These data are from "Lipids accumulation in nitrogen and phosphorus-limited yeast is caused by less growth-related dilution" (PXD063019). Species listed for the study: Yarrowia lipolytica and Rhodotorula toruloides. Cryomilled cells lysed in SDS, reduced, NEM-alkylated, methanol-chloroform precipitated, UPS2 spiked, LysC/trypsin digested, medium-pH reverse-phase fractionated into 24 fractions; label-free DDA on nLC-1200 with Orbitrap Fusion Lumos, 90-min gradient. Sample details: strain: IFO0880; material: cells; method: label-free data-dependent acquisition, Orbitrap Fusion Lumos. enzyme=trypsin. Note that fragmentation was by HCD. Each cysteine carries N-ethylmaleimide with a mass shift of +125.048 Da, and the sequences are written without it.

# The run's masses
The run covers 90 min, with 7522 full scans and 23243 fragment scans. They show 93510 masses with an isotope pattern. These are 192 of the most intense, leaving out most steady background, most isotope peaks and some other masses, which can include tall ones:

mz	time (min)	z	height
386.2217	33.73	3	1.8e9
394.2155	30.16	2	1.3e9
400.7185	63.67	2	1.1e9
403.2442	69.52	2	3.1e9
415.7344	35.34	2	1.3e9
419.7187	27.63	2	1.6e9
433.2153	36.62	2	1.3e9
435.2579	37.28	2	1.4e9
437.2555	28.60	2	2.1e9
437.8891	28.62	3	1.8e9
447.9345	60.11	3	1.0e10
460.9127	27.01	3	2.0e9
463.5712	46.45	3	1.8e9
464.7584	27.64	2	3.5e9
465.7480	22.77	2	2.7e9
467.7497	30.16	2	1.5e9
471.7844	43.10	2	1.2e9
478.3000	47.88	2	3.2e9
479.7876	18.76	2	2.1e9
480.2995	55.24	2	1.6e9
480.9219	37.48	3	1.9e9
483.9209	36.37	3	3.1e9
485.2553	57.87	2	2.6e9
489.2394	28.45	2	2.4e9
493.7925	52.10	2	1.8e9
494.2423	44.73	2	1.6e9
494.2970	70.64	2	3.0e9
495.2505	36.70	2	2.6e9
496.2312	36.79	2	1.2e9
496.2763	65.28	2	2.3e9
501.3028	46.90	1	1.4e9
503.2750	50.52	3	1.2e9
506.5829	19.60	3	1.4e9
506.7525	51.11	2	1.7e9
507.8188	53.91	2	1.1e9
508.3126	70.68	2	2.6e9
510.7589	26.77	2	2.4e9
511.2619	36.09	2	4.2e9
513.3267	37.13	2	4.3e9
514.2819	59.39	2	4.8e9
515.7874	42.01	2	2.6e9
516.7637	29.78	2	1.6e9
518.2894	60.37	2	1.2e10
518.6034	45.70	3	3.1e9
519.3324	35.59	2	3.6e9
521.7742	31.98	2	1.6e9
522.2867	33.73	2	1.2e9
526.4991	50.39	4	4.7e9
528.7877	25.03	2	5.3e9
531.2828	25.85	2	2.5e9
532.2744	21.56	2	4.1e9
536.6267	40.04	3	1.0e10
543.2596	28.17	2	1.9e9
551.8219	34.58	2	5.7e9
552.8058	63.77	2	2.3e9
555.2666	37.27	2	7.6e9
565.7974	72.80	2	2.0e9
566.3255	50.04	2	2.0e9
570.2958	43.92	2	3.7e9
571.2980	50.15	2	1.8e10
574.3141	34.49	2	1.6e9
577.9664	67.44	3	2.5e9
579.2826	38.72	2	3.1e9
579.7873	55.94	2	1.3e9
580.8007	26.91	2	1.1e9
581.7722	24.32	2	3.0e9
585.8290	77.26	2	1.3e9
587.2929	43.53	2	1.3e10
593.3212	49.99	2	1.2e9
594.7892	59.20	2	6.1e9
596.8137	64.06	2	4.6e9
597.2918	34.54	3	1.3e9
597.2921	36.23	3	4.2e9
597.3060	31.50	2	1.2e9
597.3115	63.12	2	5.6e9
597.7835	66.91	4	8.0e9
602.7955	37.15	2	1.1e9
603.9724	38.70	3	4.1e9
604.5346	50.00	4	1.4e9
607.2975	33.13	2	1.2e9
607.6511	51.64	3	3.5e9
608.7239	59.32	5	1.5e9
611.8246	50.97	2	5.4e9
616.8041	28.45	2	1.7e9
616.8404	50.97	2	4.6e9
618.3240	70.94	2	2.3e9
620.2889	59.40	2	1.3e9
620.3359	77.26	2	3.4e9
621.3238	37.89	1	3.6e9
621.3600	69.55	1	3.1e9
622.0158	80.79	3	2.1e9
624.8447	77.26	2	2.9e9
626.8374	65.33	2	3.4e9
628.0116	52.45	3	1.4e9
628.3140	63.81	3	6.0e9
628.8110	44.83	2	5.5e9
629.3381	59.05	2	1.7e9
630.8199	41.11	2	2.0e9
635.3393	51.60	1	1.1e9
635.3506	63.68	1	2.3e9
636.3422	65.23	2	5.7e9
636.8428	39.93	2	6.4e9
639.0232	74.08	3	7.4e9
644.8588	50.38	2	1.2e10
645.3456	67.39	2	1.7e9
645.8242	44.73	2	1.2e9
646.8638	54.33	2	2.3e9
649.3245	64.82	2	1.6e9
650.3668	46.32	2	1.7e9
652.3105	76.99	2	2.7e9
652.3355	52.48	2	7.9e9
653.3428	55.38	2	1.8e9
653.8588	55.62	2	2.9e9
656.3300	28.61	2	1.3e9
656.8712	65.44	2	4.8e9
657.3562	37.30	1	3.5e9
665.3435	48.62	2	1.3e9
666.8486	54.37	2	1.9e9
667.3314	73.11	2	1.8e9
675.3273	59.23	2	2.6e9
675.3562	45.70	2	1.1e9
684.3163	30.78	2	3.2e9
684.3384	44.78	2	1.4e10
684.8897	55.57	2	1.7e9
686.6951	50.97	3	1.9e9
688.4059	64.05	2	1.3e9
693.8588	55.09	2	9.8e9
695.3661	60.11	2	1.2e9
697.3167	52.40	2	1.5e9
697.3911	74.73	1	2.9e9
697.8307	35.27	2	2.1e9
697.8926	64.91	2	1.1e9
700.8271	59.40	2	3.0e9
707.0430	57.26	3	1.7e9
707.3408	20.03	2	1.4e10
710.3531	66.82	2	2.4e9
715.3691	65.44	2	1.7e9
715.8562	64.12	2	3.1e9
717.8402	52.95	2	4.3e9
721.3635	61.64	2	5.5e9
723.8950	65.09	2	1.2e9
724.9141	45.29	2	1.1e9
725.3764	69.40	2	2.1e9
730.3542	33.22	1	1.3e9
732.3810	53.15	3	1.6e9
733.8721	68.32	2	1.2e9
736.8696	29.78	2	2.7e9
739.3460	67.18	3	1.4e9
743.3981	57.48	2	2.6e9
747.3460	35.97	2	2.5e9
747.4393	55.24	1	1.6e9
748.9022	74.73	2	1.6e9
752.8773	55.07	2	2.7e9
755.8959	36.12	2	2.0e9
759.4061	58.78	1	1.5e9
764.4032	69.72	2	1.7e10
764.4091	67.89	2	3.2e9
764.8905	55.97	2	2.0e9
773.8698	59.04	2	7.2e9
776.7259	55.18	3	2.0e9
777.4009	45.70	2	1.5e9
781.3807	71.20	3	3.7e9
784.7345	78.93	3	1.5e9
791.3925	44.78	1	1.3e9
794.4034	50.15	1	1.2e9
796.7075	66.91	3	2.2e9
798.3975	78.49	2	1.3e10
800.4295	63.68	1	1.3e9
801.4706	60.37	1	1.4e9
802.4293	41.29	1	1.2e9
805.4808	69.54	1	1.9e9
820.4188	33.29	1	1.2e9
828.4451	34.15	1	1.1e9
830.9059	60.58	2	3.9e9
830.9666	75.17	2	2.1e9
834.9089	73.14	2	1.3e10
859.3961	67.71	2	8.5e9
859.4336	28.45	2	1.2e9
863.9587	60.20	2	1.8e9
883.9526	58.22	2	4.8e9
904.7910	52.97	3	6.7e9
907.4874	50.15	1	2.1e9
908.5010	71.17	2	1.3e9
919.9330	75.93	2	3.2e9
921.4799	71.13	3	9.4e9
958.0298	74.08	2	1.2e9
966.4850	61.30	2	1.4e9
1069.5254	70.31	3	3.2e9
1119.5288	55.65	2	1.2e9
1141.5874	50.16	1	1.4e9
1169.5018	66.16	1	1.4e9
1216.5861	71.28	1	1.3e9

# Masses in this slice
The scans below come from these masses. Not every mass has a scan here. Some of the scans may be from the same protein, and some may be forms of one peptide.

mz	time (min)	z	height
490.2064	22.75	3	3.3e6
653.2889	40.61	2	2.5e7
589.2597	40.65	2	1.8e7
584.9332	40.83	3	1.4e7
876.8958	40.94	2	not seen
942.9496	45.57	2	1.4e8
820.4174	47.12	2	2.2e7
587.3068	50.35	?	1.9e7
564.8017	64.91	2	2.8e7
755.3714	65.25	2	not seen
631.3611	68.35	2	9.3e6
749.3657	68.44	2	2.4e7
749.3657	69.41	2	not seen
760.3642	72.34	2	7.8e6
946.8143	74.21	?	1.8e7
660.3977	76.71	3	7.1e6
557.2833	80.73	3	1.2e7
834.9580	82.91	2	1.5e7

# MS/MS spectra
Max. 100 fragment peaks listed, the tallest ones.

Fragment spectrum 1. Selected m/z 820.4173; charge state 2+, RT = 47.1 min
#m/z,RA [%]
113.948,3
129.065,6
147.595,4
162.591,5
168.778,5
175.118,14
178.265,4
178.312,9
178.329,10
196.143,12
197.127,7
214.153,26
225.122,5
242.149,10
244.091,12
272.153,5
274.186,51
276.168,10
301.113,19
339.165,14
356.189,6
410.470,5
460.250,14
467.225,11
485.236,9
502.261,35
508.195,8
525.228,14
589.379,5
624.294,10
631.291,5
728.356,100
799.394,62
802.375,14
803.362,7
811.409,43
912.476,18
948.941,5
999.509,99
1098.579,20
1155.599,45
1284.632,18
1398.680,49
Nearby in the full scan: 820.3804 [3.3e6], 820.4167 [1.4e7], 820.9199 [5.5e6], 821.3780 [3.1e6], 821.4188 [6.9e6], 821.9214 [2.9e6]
Best match: QINEGVSLAPEPETR
Confidence: 99%
From: BY PROTMAP: gi|814541231|emb|CEQ41447.1| SPOSA6832_03156, partial [Sporidiobolus salmonicolor] (FGENESH: predicted gene_8.46, A0A0K3CIM7)
What each peak is: 175.12 (y1), 214.15 (a2), 225.12 (b2-NH3), 242.15 (b2), 244.09 (int NE), 276.17 (y2), 301.11 (int NEG), 339.17 (b3-NH3), 356.19 (b3), 467.23 (b4-H2O), 485.24 (b4), 502.26 (y4), 525.23 (b5-NH3), 624.29 (b6-NH3), 728.36 (b7), 799.39 (y7), 811.41 (prec-H2O++), 912.48 (b9), 999.51 (y9), 1098.58 (y10), 1155.60 (y11), 1284.63 (y12), 1398.68 (y13)

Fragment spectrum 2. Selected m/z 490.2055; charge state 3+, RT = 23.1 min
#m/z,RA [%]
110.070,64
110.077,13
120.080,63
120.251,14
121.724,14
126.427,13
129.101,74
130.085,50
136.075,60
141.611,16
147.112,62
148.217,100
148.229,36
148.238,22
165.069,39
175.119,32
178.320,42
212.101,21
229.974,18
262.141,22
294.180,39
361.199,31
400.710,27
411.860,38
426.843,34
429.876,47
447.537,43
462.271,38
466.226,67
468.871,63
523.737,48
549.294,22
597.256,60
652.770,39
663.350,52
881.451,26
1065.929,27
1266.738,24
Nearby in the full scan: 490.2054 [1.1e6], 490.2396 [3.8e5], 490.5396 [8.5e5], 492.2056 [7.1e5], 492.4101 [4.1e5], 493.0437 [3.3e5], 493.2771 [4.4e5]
Best match: M(ox)QM(ox)DMHNSPAFK
Confidence: 95%
From: Fe2OG dioxygenase domain-containing protein (AAT19DRAFT_14068, A0A2T0AAR1)
What each peak is: 110.07 (imm H), 120.08 (imm F), 129.10 (y1-H2O), 130.09 (y1-NH3), 147.11 (y1), 212.10 (b2-CH4SO), 294.18 (y2), 400.71 (y7++), 462.27 (y4), 466.23 (y8++), 468.87 (prec-CH4SO+++), 523.74 (y9++), 549.29 (y5), 597.26 (y10++), 652.77 (y11-NH3++), 663.35 (y6)

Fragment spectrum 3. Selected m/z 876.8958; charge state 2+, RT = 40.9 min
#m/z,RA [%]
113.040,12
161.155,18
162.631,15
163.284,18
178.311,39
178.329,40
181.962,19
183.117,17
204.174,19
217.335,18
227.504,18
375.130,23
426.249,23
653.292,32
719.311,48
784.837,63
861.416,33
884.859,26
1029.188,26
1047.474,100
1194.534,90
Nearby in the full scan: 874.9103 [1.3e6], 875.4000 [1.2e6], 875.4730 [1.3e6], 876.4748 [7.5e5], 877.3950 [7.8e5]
Best match: IAMDQFGEAEENDRK
Confidence: 90%
From: Exocyst complex component SEC5 (FGENESH: predicted gene_9.179, A0A0K3CJY4)
What each peak is: 653.29 (y11-NH3++), 719.31 (y12++), 784.84 (y13++), 861.42 (y7), 1047.47 (y9), 1194.53 (y10)

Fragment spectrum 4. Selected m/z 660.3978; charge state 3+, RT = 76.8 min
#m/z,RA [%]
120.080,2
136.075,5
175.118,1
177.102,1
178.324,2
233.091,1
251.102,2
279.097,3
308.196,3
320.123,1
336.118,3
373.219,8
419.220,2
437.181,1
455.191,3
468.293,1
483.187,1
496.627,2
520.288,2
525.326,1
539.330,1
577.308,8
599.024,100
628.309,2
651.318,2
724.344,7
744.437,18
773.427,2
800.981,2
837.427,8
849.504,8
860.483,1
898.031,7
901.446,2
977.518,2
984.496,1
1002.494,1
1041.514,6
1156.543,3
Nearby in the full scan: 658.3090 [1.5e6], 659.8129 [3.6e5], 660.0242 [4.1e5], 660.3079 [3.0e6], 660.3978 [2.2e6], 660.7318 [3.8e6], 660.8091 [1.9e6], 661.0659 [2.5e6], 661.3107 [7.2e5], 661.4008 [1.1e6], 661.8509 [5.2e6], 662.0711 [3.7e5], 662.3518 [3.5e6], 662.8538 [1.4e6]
Best match: LAPPIPVVDAAPIVTPPRR
Confidence: 90%
From: BY PROTMAP: gi|647403152|emb|CDR49310.1| RHTO0S25e00980g1_1 [Rhodosporidium toruloides] (FGENESH: predicted gene_9.391, A0A0K3CHP5)
What each peak is: 175.12 (y1), 468.29 (y8++), 525.33 (y4), 539.33 (y10++), 599.02 (y17+++), 744.44 (y14++), 800.98 (y15++), 849.50 (y16++), 898.03 (y17++)
Likely interfering peptide: YDGFLM(ox)GFPTR [z=2] - 279.10 (b2), 336.12 (b3), 373.22 (y3), 483.19 (b4), 520.29 (y4), 577.31 (y5), 724.34 (y6), 837.43 (y7), 984.50 (y8), 1041.51 (y9), 1156.54 (y10)

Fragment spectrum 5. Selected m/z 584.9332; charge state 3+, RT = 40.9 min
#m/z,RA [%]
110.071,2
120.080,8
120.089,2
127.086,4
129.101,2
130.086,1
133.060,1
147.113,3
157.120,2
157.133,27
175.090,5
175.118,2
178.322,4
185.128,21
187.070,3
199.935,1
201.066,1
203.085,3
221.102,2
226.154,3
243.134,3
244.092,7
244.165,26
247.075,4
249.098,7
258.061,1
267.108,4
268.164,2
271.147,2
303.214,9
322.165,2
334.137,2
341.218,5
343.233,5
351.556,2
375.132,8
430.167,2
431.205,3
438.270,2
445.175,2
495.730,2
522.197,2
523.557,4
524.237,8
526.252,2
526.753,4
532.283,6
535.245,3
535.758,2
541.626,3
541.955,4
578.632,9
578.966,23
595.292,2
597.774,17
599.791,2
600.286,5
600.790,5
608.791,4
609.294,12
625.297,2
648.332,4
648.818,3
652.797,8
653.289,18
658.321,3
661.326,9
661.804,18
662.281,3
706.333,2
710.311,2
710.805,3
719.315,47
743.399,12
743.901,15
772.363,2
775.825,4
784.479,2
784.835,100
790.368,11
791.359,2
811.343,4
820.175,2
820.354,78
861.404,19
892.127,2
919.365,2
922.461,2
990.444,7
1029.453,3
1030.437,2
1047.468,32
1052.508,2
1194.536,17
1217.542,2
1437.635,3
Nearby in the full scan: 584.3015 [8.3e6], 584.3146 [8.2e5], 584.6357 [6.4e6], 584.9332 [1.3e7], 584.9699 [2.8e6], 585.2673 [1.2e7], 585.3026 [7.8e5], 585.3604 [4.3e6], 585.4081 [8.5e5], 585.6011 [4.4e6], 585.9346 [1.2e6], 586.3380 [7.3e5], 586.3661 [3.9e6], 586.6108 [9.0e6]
Same neutral mass as scan 3, at another charge and at about the same time. Shared peaks include scan 3's y7, y9, y10, y12++ and y13++.
Best match: IAMDQFGEAEENDRK
Confidence: 99%
From: Exocyst complex component SEC5 (FGENESH: predicted gene_9.179, A0A0K3CJY4)
What each peak is: 120.08 (imm F), 129.10 (y1-H2O), 130.09 (y1-NH3), 147.11 (y1), 157.13 (a2), 175.09 (int AM-CO), 185.13 (b2), 187.07 (int GE), 203.09 (int AM), 244.09 (int DQ), 247.08 (int MD), 303.21 (y2), 322.17 (y5-H2O++), 334.14 (int FGE), 375.13 (int MDQ), 431.21 (y7++), 495.73 (y8++), 523.56 (y13+++), 524.24 (y9++), 532.28 (y4), 597.77 (y10++), 652.80 (y11-H2O++), 653.29 (y11-NH3++), 661.33 (y5), 661.80 (y11++), 710.31 (y12-H2O++), 710.81 (y12-NH3++), 719.32 (y12++), 772.36 (y6-H2O), 775.83 (y13-H2O++), 784.84 (y13++), 790.37 (y6), 811.34 (y14-H2O++), 820.35 (y14++), 861.40 (y7), 990.44 (y8), 1029.45 (y9-H2O), 1030.44 (y9-NH3), 1047.47 (y9), 1194.54 (y10), 1437.64 (y12)

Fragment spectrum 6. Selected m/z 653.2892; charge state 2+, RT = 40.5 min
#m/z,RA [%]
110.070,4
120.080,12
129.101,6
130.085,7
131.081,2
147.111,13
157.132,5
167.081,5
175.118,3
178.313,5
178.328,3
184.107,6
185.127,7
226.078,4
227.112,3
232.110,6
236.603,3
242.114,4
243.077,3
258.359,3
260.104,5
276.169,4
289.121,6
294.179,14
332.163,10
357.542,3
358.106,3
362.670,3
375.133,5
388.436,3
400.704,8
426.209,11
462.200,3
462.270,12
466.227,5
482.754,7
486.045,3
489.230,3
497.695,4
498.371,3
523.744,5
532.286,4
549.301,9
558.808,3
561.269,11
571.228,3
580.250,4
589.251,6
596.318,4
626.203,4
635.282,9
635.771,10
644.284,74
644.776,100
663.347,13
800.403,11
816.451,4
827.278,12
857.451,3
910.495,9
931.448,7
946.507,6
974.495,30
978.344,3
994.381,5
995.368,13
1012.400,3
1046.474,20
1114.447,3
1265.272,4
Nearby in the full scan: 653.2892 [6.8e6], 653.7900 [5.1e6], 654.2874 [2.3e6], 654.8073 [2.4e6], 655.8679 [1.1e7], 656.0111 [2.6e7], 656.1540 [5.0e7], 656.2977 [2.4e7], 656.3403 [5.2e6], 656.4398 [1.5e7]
Against scan 2, the neutral mass is about 163.03 Da lighter. Recurring here: that scan's y1, y2, y4, y5, y6, y7++, y8++ and y9++.
Best match: QMDMHNSPAFK
Confidence: 99%
From: Fe2OG dioxygenase domain-containing protein (AAT19DRAFT_14068, A0A2T0AAR1)
What each peak is: 110.07 (imm H), 120.08 (imm F), 129.10 (y1-H2O), 130.09 (y1-NH3), 147.11 (y1), 232.11 (a2), 243.08 (b2-NH3), 260.10 (b2), 276.17 (y2-H2O), 294.18 (y2), 358.11 (b3-NH3), 375.13 (b3), 400.70 (y7++), 462.27 (y4), 466.23 (y8++), 497.70 (b9-H2O++), 523.74 (y9++), 532.29 (y5-NH3), 549.30 (y5), 571.23 (b10-H2O++), 580.25 (y10-H2O++), 589.25 (y10++), 626.20 (b5-NH3), 644.28 (prec-H2O++), 644.78 (prec-NH3++), 663.35 (y6), 800.40 (y7), 827.28 (b7-NH3), 931.45 (y8), 994.38 (b9-H2O), 995.37 (b9-NH3), 1012.40 (b9), 1046.47 (y9)

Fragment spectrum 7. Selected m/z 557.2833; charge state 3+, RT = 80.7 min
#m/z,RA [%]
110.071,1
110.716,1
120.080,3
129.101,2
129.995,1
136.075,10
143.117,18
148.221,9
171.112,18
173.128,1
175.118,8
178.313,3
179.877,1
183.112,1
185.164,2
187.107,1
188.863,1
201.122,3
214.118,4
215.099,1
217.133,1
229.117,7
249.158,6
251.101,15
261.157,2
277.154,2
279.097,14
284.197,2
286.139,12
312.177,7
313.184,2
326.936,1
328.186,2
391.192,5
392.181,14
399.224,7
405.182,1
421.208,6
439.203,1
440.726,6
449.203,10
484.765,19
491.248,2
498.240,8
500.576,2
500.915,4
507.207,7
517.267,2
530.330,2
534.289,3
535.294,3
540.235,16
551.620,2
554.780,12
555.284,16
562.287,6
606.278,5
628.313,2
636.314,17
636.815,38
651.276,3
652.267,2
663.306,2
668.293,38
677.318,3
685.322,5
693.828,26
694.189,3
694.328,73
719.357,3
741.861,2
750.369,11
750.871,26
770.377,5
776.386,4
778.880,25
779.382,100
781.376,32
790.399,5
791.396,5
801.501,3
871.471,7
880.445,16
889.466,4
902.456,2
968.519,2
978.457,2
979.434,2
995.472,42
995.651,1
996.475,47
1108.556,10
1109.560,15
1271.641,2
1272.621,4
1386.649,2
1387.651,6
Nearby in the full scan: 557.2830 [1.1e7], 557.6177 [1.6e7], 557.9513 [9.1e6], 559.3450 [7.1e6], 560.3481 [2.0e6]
Best match: LGIDYIDVLQCHR
Confidence: 99%
From: BY PROTMAP: gi|472587851|gb|EMS25347.1| aryl-alcohol dehydrogenase [Rhodosporidium toruloides NP11] gi|647401647|emb|CDR48029.1| RHTO0S15e05204g1_1 [Rhodosporidium toruloides] (FGENESH: predicted gene_7.325, A0A0K3CEC9)
What each peak is: 110.07 (imm H), 136.08 (imm Y), 143.12 (a2), 171.11 (b2), 175.12 (y1), 201.12 (int ID-CO), 229.12 (int ID), 249.16 (int YI-CO), 251.10 (int DY-CO), 277.15 (int YI), 279.10 (int DY), 284.20 (b3), 286.14 (int GID), 312.18 (y2), 328.19 (int IDV), 391.19 (y5++), 392.18 (int IDY), 399.22 (b4), 440.73 (y6++), 449.20 (int GIDY), 491.25 (int YIDV), 498.24 (y7++), 507.21 (int DYID), 534.29 (a5), 540.24 (y3), 554.78 (y8++), 555.28 (y8++ isotope), 562.29 (b5), 636.31 (y9++), 668.29 (y4), 693.83 (y10++), 741.86 (y11-NH3++), 750.37 (y11++), 778.88 (y12++), 781.38 (y5), 790.40 (b7), 791.40 (b7 isotope), 880.45 (y6), 889.47 (b8), 995.47 (y7), 996.48 (y7 isotope), 1108.56 (y8), 1386.65 (y10)

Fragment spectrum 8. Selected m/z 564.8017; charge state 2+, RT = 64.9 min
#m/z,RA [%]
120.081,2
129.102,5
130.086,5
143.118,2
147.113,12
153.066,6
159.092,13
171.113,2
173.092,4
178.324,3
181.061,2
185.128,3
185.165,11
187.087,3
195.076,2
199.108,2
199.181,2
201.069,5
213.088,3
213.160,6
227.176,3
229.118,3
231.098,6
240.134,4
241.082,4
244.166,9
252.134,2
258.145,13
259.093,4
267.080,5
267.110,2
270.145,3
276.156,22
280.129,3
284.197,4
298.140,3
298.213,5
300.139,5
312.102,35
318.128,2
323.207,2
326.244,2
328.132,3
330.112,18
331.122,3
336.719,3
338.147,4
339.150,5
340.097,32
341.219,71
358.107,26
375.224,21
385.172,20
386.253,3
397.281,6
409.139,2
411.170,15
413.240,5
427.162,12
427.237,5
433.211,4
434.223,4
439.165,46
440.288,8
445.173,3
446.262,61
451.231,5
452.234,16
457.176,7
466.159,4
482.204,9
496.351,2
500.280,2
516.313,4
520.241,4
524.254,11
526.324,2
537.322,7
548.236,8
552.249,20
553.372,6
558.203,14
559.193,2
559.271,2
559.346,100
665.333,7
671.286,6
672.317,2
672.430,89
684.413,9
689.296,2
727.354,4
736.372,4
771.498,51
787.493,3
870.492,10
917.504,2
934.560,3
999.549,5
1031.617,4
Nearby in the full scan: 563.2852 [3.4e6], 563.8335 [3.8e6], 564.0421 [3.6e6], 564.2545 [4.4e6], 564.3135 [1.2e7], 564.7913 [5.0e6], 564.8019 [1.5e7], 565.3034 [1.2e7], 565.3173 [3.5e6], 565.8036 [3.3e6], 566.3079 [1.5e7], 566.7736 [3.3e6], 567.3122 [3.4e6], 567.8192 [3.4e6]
Best match: ECVILAVEK
Confidence: 99%
From: BY PROTMAP: gi|472583753|gb|EMS21377.1| 20S proteasome subunit alpha 4 [Rhodosporidium toruloides NP11] gi|647402171|emb|CDR48451.1| RHTO0S18e00342g1_1 [Rhodosporidium toruloides] (FGENESH: predicted gene_4.118, A0A0K3CH20)
What each peak is: 129.10 (y1-H2O), 130.09 (y1-NH3), 143.12 (int AV-CO), 147.11 (y1), 171.11 (int AV), 185.13 (int LA), 185.17 (int VI-CO), 199.18 (int IL-CO), 213.16 (int VI), 227.18 (int IL), 229.12 (int VE), 258.15 (y2-H2O), 276.16 (y2), 284.20 (int LAV), 298.21 (int ILA), 300.14 (int CV-CO), 326.24 (int VIL), 328.13 (int CV), 330.11 (a2), 336.72 (y6++), 340.10 (b2-H2O), 358.11 (b2), 375.22 (y3), 386.25 (y7++), 397.28 (int VILA), 413.24 (int LAVE), 439.17 (b3-H2O), 446.26 (y4), 457.18 (b3), 500.28 (y8++), 552.25 (b4-H2O), 559.35 (y5), 665.33 (b5-H2O), 672.43 (y6), 736.37 (b6-H2O), 771.50 (y7), 999.55 (y8)

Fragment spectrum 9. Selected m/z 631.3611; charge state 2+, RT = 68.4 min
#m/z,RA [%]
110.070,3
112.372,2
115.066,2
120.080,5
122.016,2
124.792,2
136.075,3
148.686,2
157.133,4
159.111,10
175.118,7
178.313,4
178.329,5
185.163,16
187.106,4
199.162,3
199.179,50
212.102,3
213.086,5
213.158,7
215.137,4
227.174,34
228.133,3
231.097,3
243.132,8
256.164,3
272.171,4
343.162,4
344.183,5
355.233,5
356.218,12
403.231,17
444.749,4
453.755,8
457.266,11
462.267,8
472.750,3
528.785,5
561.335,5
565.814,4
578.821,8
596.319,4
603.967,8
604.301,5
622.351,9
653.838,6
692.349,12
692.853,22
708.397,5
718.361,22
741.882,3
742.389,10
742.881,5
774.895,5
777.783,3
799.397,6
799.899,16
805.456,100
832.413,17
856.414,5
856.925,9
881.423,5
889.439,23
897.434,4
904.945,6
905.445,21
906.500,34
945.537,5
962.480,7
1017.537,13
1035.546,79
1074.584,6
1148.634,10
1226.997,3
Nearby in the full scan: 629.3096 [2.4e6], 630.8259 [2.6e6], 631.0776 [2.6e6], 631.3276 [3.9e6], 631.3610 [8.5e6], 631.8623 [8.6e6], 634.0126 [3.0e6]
Best match: ILETPFVSSIR
Confidence: 99%
From: FGENESH: predicted gene_3.322 protein (FGENESH: predicted gene_3.322, A0A0K3CBT9)
What each peak is: 120.08 (imm F), 159.11 (int VS-CO), 175.12 (y1), 187.11 (int VS), 199.18 (a2), 213.09 (int ET-H2O), 215.14 (int LE-CO), 227.17 (b2), 231.10 (int ET), 243.13 (int LE), 344.18 (int LET), 356.22 (b3), 403.23 (y7++), 444.75 (y8-H2O++), 453.76 (y8++), 457.27 (b4), 462.27 (y4), 561.34 (y5), 565.81 (y10-H2O++), 622.35 (prec-H2O++), 708.40 (y6), 805.46 (y7), 906.50 (y8), 1017.54 (y9-H2O), 1035.55 (y9), 1148.63 (y10)

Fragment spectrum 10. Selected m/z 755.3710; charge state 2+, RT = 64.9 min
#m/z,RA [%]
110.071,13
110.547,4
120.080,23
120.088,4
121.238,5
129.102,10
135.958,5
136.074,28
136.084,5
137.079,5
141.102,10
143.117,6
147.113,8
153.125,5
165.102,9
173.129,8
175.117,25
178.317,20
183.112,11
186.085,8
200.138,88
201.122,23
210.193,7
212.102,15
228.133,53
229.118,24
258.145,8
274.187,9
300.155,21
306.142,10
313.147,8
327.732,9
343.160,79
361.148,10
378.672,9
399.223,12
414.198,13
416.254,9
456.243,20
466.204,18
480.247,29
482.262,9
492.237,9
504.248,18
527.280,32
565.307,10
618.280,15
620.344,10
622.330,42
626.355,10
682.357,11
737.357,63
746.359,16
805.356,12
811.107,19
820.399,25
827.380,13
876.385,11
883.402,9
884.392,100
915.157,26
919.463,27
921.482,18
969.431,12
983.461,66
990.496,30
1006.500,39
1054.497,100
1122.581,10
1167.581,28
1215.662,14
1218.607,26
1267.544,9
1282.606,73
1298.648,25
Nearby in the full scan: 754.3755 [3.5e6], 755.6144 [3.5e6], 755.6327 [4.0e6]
Best match: NIDLAVM(ox)DGFGSVR
Confidence: 99%
From: BY PROTMAP: gi|472583753|gb|EMS21377.1| 20S proteasome subunit alpha 4 [Rhodosporidium toruloides NP11] gi|647402171|emb|CDR48451.1| RHTO0S18e00342g1_1 [Rhodosporidium toruloides] (FGENESH: predicted gene_4.118, A0A0K3CH20)
What each peak is: 120.08 (imm F), 175.12 (y1), 200.14 (a2), 201.12 (int ID-CO), 228.13 (b2), 229.12 (int ID), 274.19 (y2), 300.16 (int DLA), 343.16 (b3), 399.22 (int DLAV), 456.24 (b4), 492.24 (y9++), 527.28 (b5), 565.31 (y5), 622.33 (y6), 626.36 (b6), 737.36 (y7), 746.36 (prec-H2O++), 820.40 (y8-CH4SO), 884.39 (y8), 919.46 (y9-CH4SO), 983.46 (y9), 990.50 (y10-CH4SO), 1054.50 (y10), 1167.58 (y11), 1218.61 (y12-CH4SO), 1282.61 (y12)

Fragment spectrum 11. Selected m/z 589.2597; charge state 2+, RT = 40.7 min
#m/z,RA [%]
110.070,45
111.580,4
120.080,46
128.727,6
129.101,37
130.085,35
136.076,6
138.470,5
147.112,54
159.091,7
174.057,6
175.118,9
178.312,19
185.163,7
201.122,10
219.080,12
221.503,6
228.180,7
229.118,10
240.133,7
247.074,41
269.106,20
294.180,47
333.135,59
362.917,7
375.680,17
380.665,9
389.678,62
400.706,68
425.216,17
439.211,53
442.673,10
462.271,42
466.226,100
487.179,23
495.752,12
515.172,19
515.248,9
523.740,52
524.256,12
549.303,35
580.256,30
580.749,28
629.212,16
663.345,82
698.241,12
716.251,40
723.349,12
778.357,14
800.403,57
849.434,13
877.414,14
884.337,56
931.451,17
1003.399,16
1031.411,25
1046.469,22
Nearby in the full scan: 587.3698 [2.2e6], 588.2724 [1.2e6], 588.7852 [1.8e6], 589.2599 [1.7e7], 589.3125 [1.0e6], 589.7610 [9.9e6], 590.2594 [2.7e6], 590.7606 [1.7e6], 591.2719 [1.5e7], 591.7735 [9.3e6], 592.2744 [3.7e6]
Relative to scan 6, this peptide measures about 128.06 Da lighter. Recurring here: that scan's y5, y6, y7, y7++, y8, y8++, y9 and y9++. Moved by the same mass: that scan's b3 to 247.07 (b2 here), b9 to 884.34 (b8 here).
Best match: MDMHNSPAFK
Confidence: 99%
From: Fe2OG dioxygenase domain-containing protein (AAT19DRAFT_14068, A0A2T0AAR1)
What each peak is: 110.07 (imm H), 120.08 (imm F), 129.10 (y1-H2O), 130.09 (y1-NH3), 147.11 (y1), 219.08 (a2), 247.07 (b2), 269.11 (int MH), 294.18 (y2), 400.71 (y7++), 442.67 (b8++), 462.27 (y4), 466.23 (y8++), 487.18 (a4), 515.17 (b4), 523.74 (y9++), 549.30 (y5), 580.26 (prec-H2O++), 580.75 (prec-NH3++), 629.21 (b5), 663.35 (y6), 698.24 (b6-H2O), 716.25 (b6), 800.40 (y7), 884.34 (b8), 931.45 (y8), 1031.41 (b9), 1046.47 (y9)

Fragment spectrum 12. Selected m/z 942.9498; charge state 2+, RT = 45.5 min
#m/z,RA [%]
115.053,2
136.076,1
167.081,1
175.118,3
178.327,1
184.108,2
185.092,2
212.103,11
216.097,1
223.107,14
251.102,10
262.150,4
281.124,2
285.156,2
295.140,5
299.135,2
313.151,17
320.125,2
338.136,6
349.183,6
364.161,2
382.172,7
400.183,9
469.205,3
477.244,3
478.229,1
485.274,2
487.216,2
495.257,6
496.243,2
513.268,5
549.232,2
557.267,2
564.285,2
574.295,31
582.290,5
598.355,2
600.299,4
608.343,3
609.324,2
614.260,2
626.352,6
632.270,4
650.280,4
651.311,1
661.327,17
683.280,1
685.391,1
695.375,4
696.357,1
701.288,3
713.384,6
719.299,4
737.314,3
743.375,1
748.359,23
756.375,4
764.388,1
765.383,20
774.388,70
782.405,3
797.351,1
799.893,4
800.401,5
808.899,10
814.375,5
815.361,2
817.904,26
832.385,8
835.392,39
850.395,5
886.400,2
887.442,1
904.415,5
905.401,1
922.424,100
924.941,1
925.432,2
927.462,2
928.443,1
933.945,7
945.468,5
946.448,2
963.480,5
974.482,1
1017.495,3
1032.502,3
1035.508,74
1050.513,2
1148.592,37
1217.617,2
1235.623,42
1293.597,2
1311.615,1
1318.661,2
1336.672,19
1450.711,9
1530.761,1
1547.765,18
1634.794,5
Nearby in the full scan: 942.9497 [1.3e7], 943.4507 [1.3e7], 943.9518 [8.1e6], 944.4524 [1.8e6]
Best match: SYSPNTSLLSSSSPQSSR
Confidence: 99%
From: GTP cyclohydrolase 1 (RHTO0S_05e09054g, A0A061AUS6)
What each peak is: 136.08 (imm Y), 167.08 (int SP-H2O), 175.12 (y1), 184.11 (int PN-CO), 185.09 (int SP), 212.10 (int PN), 216.10 (int NT), 223.11 (a2), 251.10 (b2), 262.15 (y2), 281.12 (int SPN-H2O), 295.14 (int PNT-H2O), 299.14 (int SPN), 313.15 (int PNT), 320.13 (b3-H2O), 338.14 (b3), 349.18 (y3), 400.18 (int SPNT), 477.24 (y4), 513.27 (int PNTSL), 549.23 (b5), 557.27 (y5-NH3), 574.30 (y5), 626.35 (int PNTSLL), 632.27 (b6-H2O), 650.28 (b6), 661.33 (y6), 719.30 (b7-H2O), 737.31 (b7), 748.36 (y7), 765.38 (y15-H2O++), 774.39 (y15++), 808.90 (y16-H2O++), 817.90 (y16++), 832.39 (b8-H2O), 835.39 (y8), 850.40 (b8), 904.42 (y9-H2O), 905.40 (y9-NH3), 922.42 (y9), 933.95 (prec-H2O++), 945.47 (b9-H2O), 946.45 (b9-NH3), 963.48 (b9), 1017.50 (y10-H2O), 1032.50 (b10-H2O), 1035.51 (y10), 1050.51 (b10), 1148.59 (y11), 1217.62 (y12-H2O), 1235.62 (y12), 1293.60 (b13-H2O), 1311.62 (b13), 1318.66 (y13-H2O), 1336.67 (y13), 1450.71 (y14), 1547.77 (y15), 1634.79 (y16)

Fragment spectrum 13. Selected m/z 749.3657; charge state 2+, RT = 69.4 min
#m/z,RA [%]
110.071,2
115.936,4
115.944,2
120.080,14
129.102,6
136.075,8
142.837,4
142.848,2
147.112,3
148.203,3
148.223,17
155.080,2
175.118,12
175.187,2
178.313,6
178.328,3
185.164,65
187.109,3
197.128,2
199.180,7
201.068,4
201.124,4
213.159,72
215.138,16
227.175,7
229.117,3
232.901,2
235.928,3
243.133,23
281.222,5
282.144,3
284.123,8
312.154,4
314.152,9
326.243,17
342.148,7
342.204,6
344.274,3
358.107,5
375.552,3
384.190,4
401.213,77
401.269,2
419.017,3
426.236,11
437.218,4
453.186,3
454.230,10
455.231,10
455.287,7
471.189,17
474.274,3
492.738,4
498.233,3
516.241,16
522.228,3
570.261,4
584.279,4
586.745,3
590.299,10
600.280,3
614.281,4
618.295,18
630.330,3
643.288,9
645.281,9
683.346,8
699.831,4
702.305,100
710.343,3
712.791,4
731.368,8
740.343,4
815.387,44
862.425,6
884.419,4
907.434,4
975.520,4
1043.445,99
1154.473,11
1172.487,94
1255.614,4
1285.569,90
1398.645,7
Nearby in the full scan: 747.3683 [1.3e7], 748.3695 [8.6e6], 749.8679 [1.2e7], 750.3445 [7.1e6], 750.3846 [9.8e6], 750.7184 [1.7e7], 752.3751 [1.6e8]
Best match: VLLECIGEDPER
Confidence: 99%
From: GTP cyclohydrolase 1 (RHTO0S_05e09054g, A0A061AUS6)
What each peak is: 175.12 (y1), 185.16 (a2), 199.18 (int LL-CO), 213.16 (b2), 215.14 (int LE-CO), 227.18 (int LL), 243.13 (int LE), 314.15 (int CI-CO), 326.24 (b3), 342.15 (int CI), 358.11 (int EC), 384.19 (y3-NH3), 401.21 (y3), 455.29 (b4), 471.19 (int LEC), 498.23 (y4-H2O), 516.24 (y4), 522.23 (y8++), 586.75 (y9++), 643.29 (y10++), 645.28 (y5), 683.35 (b5), 699.83 (y11++), 702.31 (y6), 815.39 (y7), 1043.45 (y8), 1154.47 (y9-H2O), 1172.49 (y9), 1285.57 (y10), 1398.65 (y11)

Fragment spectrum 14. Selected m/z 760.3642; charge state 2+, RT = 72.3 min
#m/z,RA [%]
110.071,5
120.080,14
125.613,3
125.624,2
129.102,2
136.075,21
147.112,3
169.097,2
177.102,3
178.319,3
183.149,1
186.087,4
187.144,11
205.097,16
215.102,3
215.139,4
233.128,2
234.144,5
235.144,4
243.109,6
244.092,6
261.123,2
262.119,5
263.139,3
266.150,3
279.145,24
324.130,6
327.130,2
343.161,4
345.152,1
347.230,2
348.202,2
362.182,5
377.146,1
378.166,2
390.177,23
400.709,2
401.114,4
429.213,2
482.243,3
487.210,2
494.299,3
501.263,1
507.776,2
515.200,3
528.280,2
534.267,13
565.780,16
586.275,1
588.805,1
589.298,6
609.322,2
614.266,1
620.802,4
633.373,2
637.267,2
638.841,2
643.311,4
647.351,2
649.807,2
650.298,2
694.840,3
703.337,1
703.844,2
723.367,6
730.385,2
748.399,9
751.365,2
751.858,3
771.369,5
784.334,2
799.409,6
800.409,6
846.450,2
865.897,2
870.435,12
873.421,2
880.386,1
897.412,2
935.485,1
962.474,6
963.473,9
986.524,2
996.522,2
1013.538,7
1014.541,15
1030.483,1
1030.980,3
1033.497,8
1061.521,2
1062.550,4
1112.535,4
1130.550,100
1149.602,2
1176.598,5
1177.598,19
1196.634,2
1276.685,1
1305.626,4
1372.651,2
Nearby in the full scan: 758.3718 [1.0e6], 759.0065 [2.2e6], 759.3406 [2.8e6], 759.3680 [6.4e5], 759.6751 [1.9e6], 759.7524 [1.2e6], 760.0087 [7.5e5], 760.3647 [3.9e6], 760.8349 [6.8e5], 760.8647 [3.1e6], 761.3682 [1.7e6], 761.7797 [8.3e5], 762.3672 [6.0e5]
Best match: FGGQPYFNDFLSK
Confidence: 99%
From: Putative GGC1-protein of the mitochondrial carrier family (AAT19DRAFT_13757, A0A061BIG1)
What each peak is: 120.08 (imm F), 129.10 (y1-H2O), 136.08 (imm Y), 147.11 (y1), 177.10 (a2), 186.09 (int GQ), 205.10 (b2), 233.13 (int PY-CO), 234.14 (y2), 243.11 (int GGQ), 261.12 (int PY), 262.12 (b3), 347.23 (y3), 362.18 (a4), 377.15 (int FND), 390.18 (b4), 494.30 (y4), 565.78 (y9++), 609.32 (y5), 620.80 (y10-H2O++), 649.81 (y11-NH3++), 650.30 (b6), 723.37 (y6), 751.37 (prec-H2O++), 784.33 (int PYFNDF), 870.44 (y7), 1033.50 (y8), 1112.54 (y9-H2O), 1130.55 (y9), 1372.65 (y12)

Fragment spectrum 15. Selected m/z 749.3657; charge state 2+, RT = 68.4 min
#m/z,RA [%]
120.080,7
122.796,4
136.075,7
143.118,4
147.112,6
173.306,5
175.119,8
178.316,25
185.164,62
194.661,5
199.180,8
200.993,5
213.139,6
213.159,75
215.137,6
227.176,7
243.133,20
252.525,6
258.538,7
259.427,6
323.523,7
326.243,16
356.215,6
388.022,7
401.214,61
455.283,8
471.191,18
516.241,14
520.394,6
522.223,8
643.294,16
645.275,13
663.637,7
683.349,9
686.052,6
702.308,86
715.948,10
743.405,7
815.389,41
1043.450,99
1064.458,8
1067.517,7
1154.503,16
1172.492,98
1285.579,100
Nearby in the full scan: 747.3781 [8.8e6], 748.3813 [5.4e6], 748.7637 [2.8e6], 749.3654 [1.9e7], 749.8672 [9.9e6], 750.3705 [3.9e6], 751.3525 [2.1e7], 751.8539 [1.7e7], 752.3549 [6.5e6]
Same precursor as scan 13. Shared peaks include scan 13's y5, y6, y7, y8, y8++, y9, y10 and y10++.
Best match: VLLECIGEDPER
Confidence: 99%
From: GTP cyclohydrolase 1 (RHTO0S_05e09054g, A0A061AUS6)
What each peak is: 175.12 (y1), 185.16 (a2), 199.18 (int LL-CO), 213.16 (b2), 215.14 (int LE-CO), 227.18 (int LL), 243.13 (int LE), 326.24 (b3), 356.22 (int LLE), 401.21 (y3), 455.28 (b4), 471.19 (int LEC), 516.24 (y4), 522.22 (y8++), 643.29 (y10++), 645.28 (y5), 683.35 (b5), 702.31 (y6), 815.39 (y7), 1043.45 (y8), 1172.49 (y9), 1285.58 (y10)

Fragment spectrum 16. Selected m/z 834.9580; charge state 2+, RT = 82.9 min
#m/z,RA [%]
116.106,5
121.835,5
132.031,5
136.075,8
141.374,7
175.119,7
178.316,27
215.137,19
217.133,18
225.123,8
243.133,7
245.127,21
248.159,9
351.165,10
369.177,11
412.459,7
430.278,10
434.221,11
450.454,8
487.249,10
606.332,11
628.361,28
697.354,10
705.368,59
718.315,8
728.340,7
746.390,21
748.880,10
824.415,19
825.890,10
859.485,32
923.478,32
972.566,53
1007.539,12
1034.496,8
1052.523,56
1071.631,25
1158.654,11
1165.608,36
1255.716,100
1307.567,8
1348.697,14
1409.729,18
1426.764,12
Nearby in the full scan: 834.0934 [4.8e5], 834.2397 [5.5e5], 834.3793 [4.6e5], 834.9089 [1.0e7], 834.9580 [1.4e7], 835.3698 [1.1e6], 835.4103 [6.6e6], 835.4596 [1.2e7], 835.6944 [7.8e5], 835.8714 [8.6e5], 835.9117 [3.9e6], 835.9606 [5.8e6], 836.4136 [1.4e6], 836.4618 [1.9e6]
Best match: EIGNPSVLINMAGVVR
Confidence: 99%
From: Uncharacterized protein (FGENESH: predicted gene_5.12, A0A0K3CHD6)
What each peak is: 175.12 (y1), 215.14 (a2), 225.12 (b2-H2O), 243.13 (b2), 430.28 (y4), 628.36 (y12++), 697.35 (b7), 746.39 (y7), 859.49 (y8), 972.57 (y9), 1071.63 (y10), 1158.65 (y11), 1255.72 (y12), 1409.73 (y14-NH3), 1426.76 (y14)
Likely interfering peptide: DGSPFIEVNYLGETK [z=2] - 248.16 (y2), 434.22 (y4), 824.42 (y7), 923.48 (y8), 1052.52 (y9), 1165.61 (y10)

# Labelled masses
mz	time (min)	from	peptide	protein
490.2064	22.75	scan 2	M(ox)QM(ox)DMHNSPAFK	Fe2OG dioxygenase domain-containing protein (A0A2T0AAR1)
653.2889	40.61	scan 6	QMDMHNSPAFK	Fe2OG dioxygenase domain-containing protein (A0A2T0AAR1)
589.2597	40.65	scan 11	MDMHNSPAFK	Fe2OG dioxygenase domain-containing protein (A0A2T0AAR1)
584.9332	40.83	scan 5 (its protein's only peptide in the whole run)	IAMDQFGEAEENDRK	Exocyst complex component SEC5 (A0A0K3CJY4) (rests on one peptide)
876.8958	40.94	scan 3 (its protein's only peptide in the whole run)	IAMDQFGEAEENDRK	Exocyst complex component SEC5 (A0A0K3CJY4) (rests on one peptide)
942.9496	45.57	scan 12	SYSPNTSLLSSSSPQSSR	GTP cyclohydrolase 1 (A0A061AUS6)
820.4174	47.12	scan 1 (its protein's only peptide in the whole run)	QINEGVSLAPEPETR	BY PROTMAP: gi|814541231|emb|CEQ41447.1| SPOSA6832_03156, partial [Sporidiobolus salmonicolor] (A0A0K3CIM7) (rests on one peptide)
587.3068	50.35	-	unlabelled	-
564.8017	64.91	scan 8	ECVILAVEK	BY PROTMAP: gi|472583753|gb|EMS21377.1| 20S proteasome subunit alpha 4 [Rhodosporidium toruloides NP11] gi|647402171|emb|CDR48451.1| RHTO0S18e00342g1_1 [Rhodosporidium toruloides] (A0A0K3CH20)
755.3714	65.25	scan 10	NIDLAVM(ox)DGFGSVR	BY PROTMAP: gi|472583753|gb|EMS21377.1| 20S proteasome subunit alpha 4 [Rhodosporidium toruloides NP11] gi|647402171|emb|CDR48451.1| RHTO0S18e00342g1_1 [Rhodosporidium toruloides] (A0A0K3CH20)
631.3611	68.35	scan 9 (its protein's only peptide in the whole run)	ILETPFVSSIR	FGENESH: predicted gene_3.322 protein (A0A0K3CBT9) (rests on one peptide)
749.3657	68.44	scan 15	VLLECIGEDPER	GTP cyclohydrolase 1 (A0A061AUS6)
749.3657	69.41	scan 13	VLLECIGEDPER	GTP cyclohydrolase 1 (A0A061AUS6)
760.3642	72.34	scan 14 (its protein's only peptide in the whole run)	FGGQPYFNDFLSK	Putative GGC1-protein of the mitochondrial carrier family (A0A061BIG1) (rests on one peptide)
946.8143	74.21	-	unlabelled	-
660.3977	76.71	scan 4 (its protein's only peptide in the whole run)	LAPPIPVVDAAPIVTPPRR	BY PROTMAP: gi|647403152|emb|CDR49310.1| RHTO0S25e00980g1_1 [Rhodosporidium toruloides] (A0A0K3CHP5) (rests on one peptide)
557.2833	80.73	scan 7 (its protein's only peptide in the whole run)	LGIDYIDVLQCHR	BY PROTMAP: gi|472587851|gb|EMS25347.1| aryl-alcohol dehydrogenase [Rhodosporidium toruloides NP11] gi|647401647|emb|CDR48029.1| RHTO0S15e05204g1_1 [Rhodosporidium toruloides] (A0A0K3CEC9) (rests on one peptide)
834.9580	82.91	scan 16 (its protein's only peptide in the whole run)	EIGNPSVLINMAGVVR	Uncharacterized protein (A0A0K3CHD6) (rests on one peptide)

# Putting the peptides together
- Scans 2, 6 and 11: 3 peptides of Fe2OG dioxygenase domain-containing protein (AAT19DRAFT_14068, A0A2T0AAR1). These scans cover residues 190-201 of its 433 residues.
- Scans 8 and 10: 2 peptides of BY PROTMAP: gi|472583753|gb|EMS21377.1| 20S proteasome subunit alpha 4 [Rhodosporidium toruloides NP11] gi|647402171|emb|CDR48451.1| RHTO0S18e00342g1_1 [Rhodosporidium toruloides] (FGENESH: predicted gene_4.118, A0A0K3CH20). These scans cover residues 40-48 and 205-218 of its 284 residues.
- Scans 12, 13 and 15: 2 peptides of GTP cyclohydrolase 1 (RHTO0S_05e09054g, A0A061AUS6). These scans cover residues 25-42 and 145-156 of its 321 residues.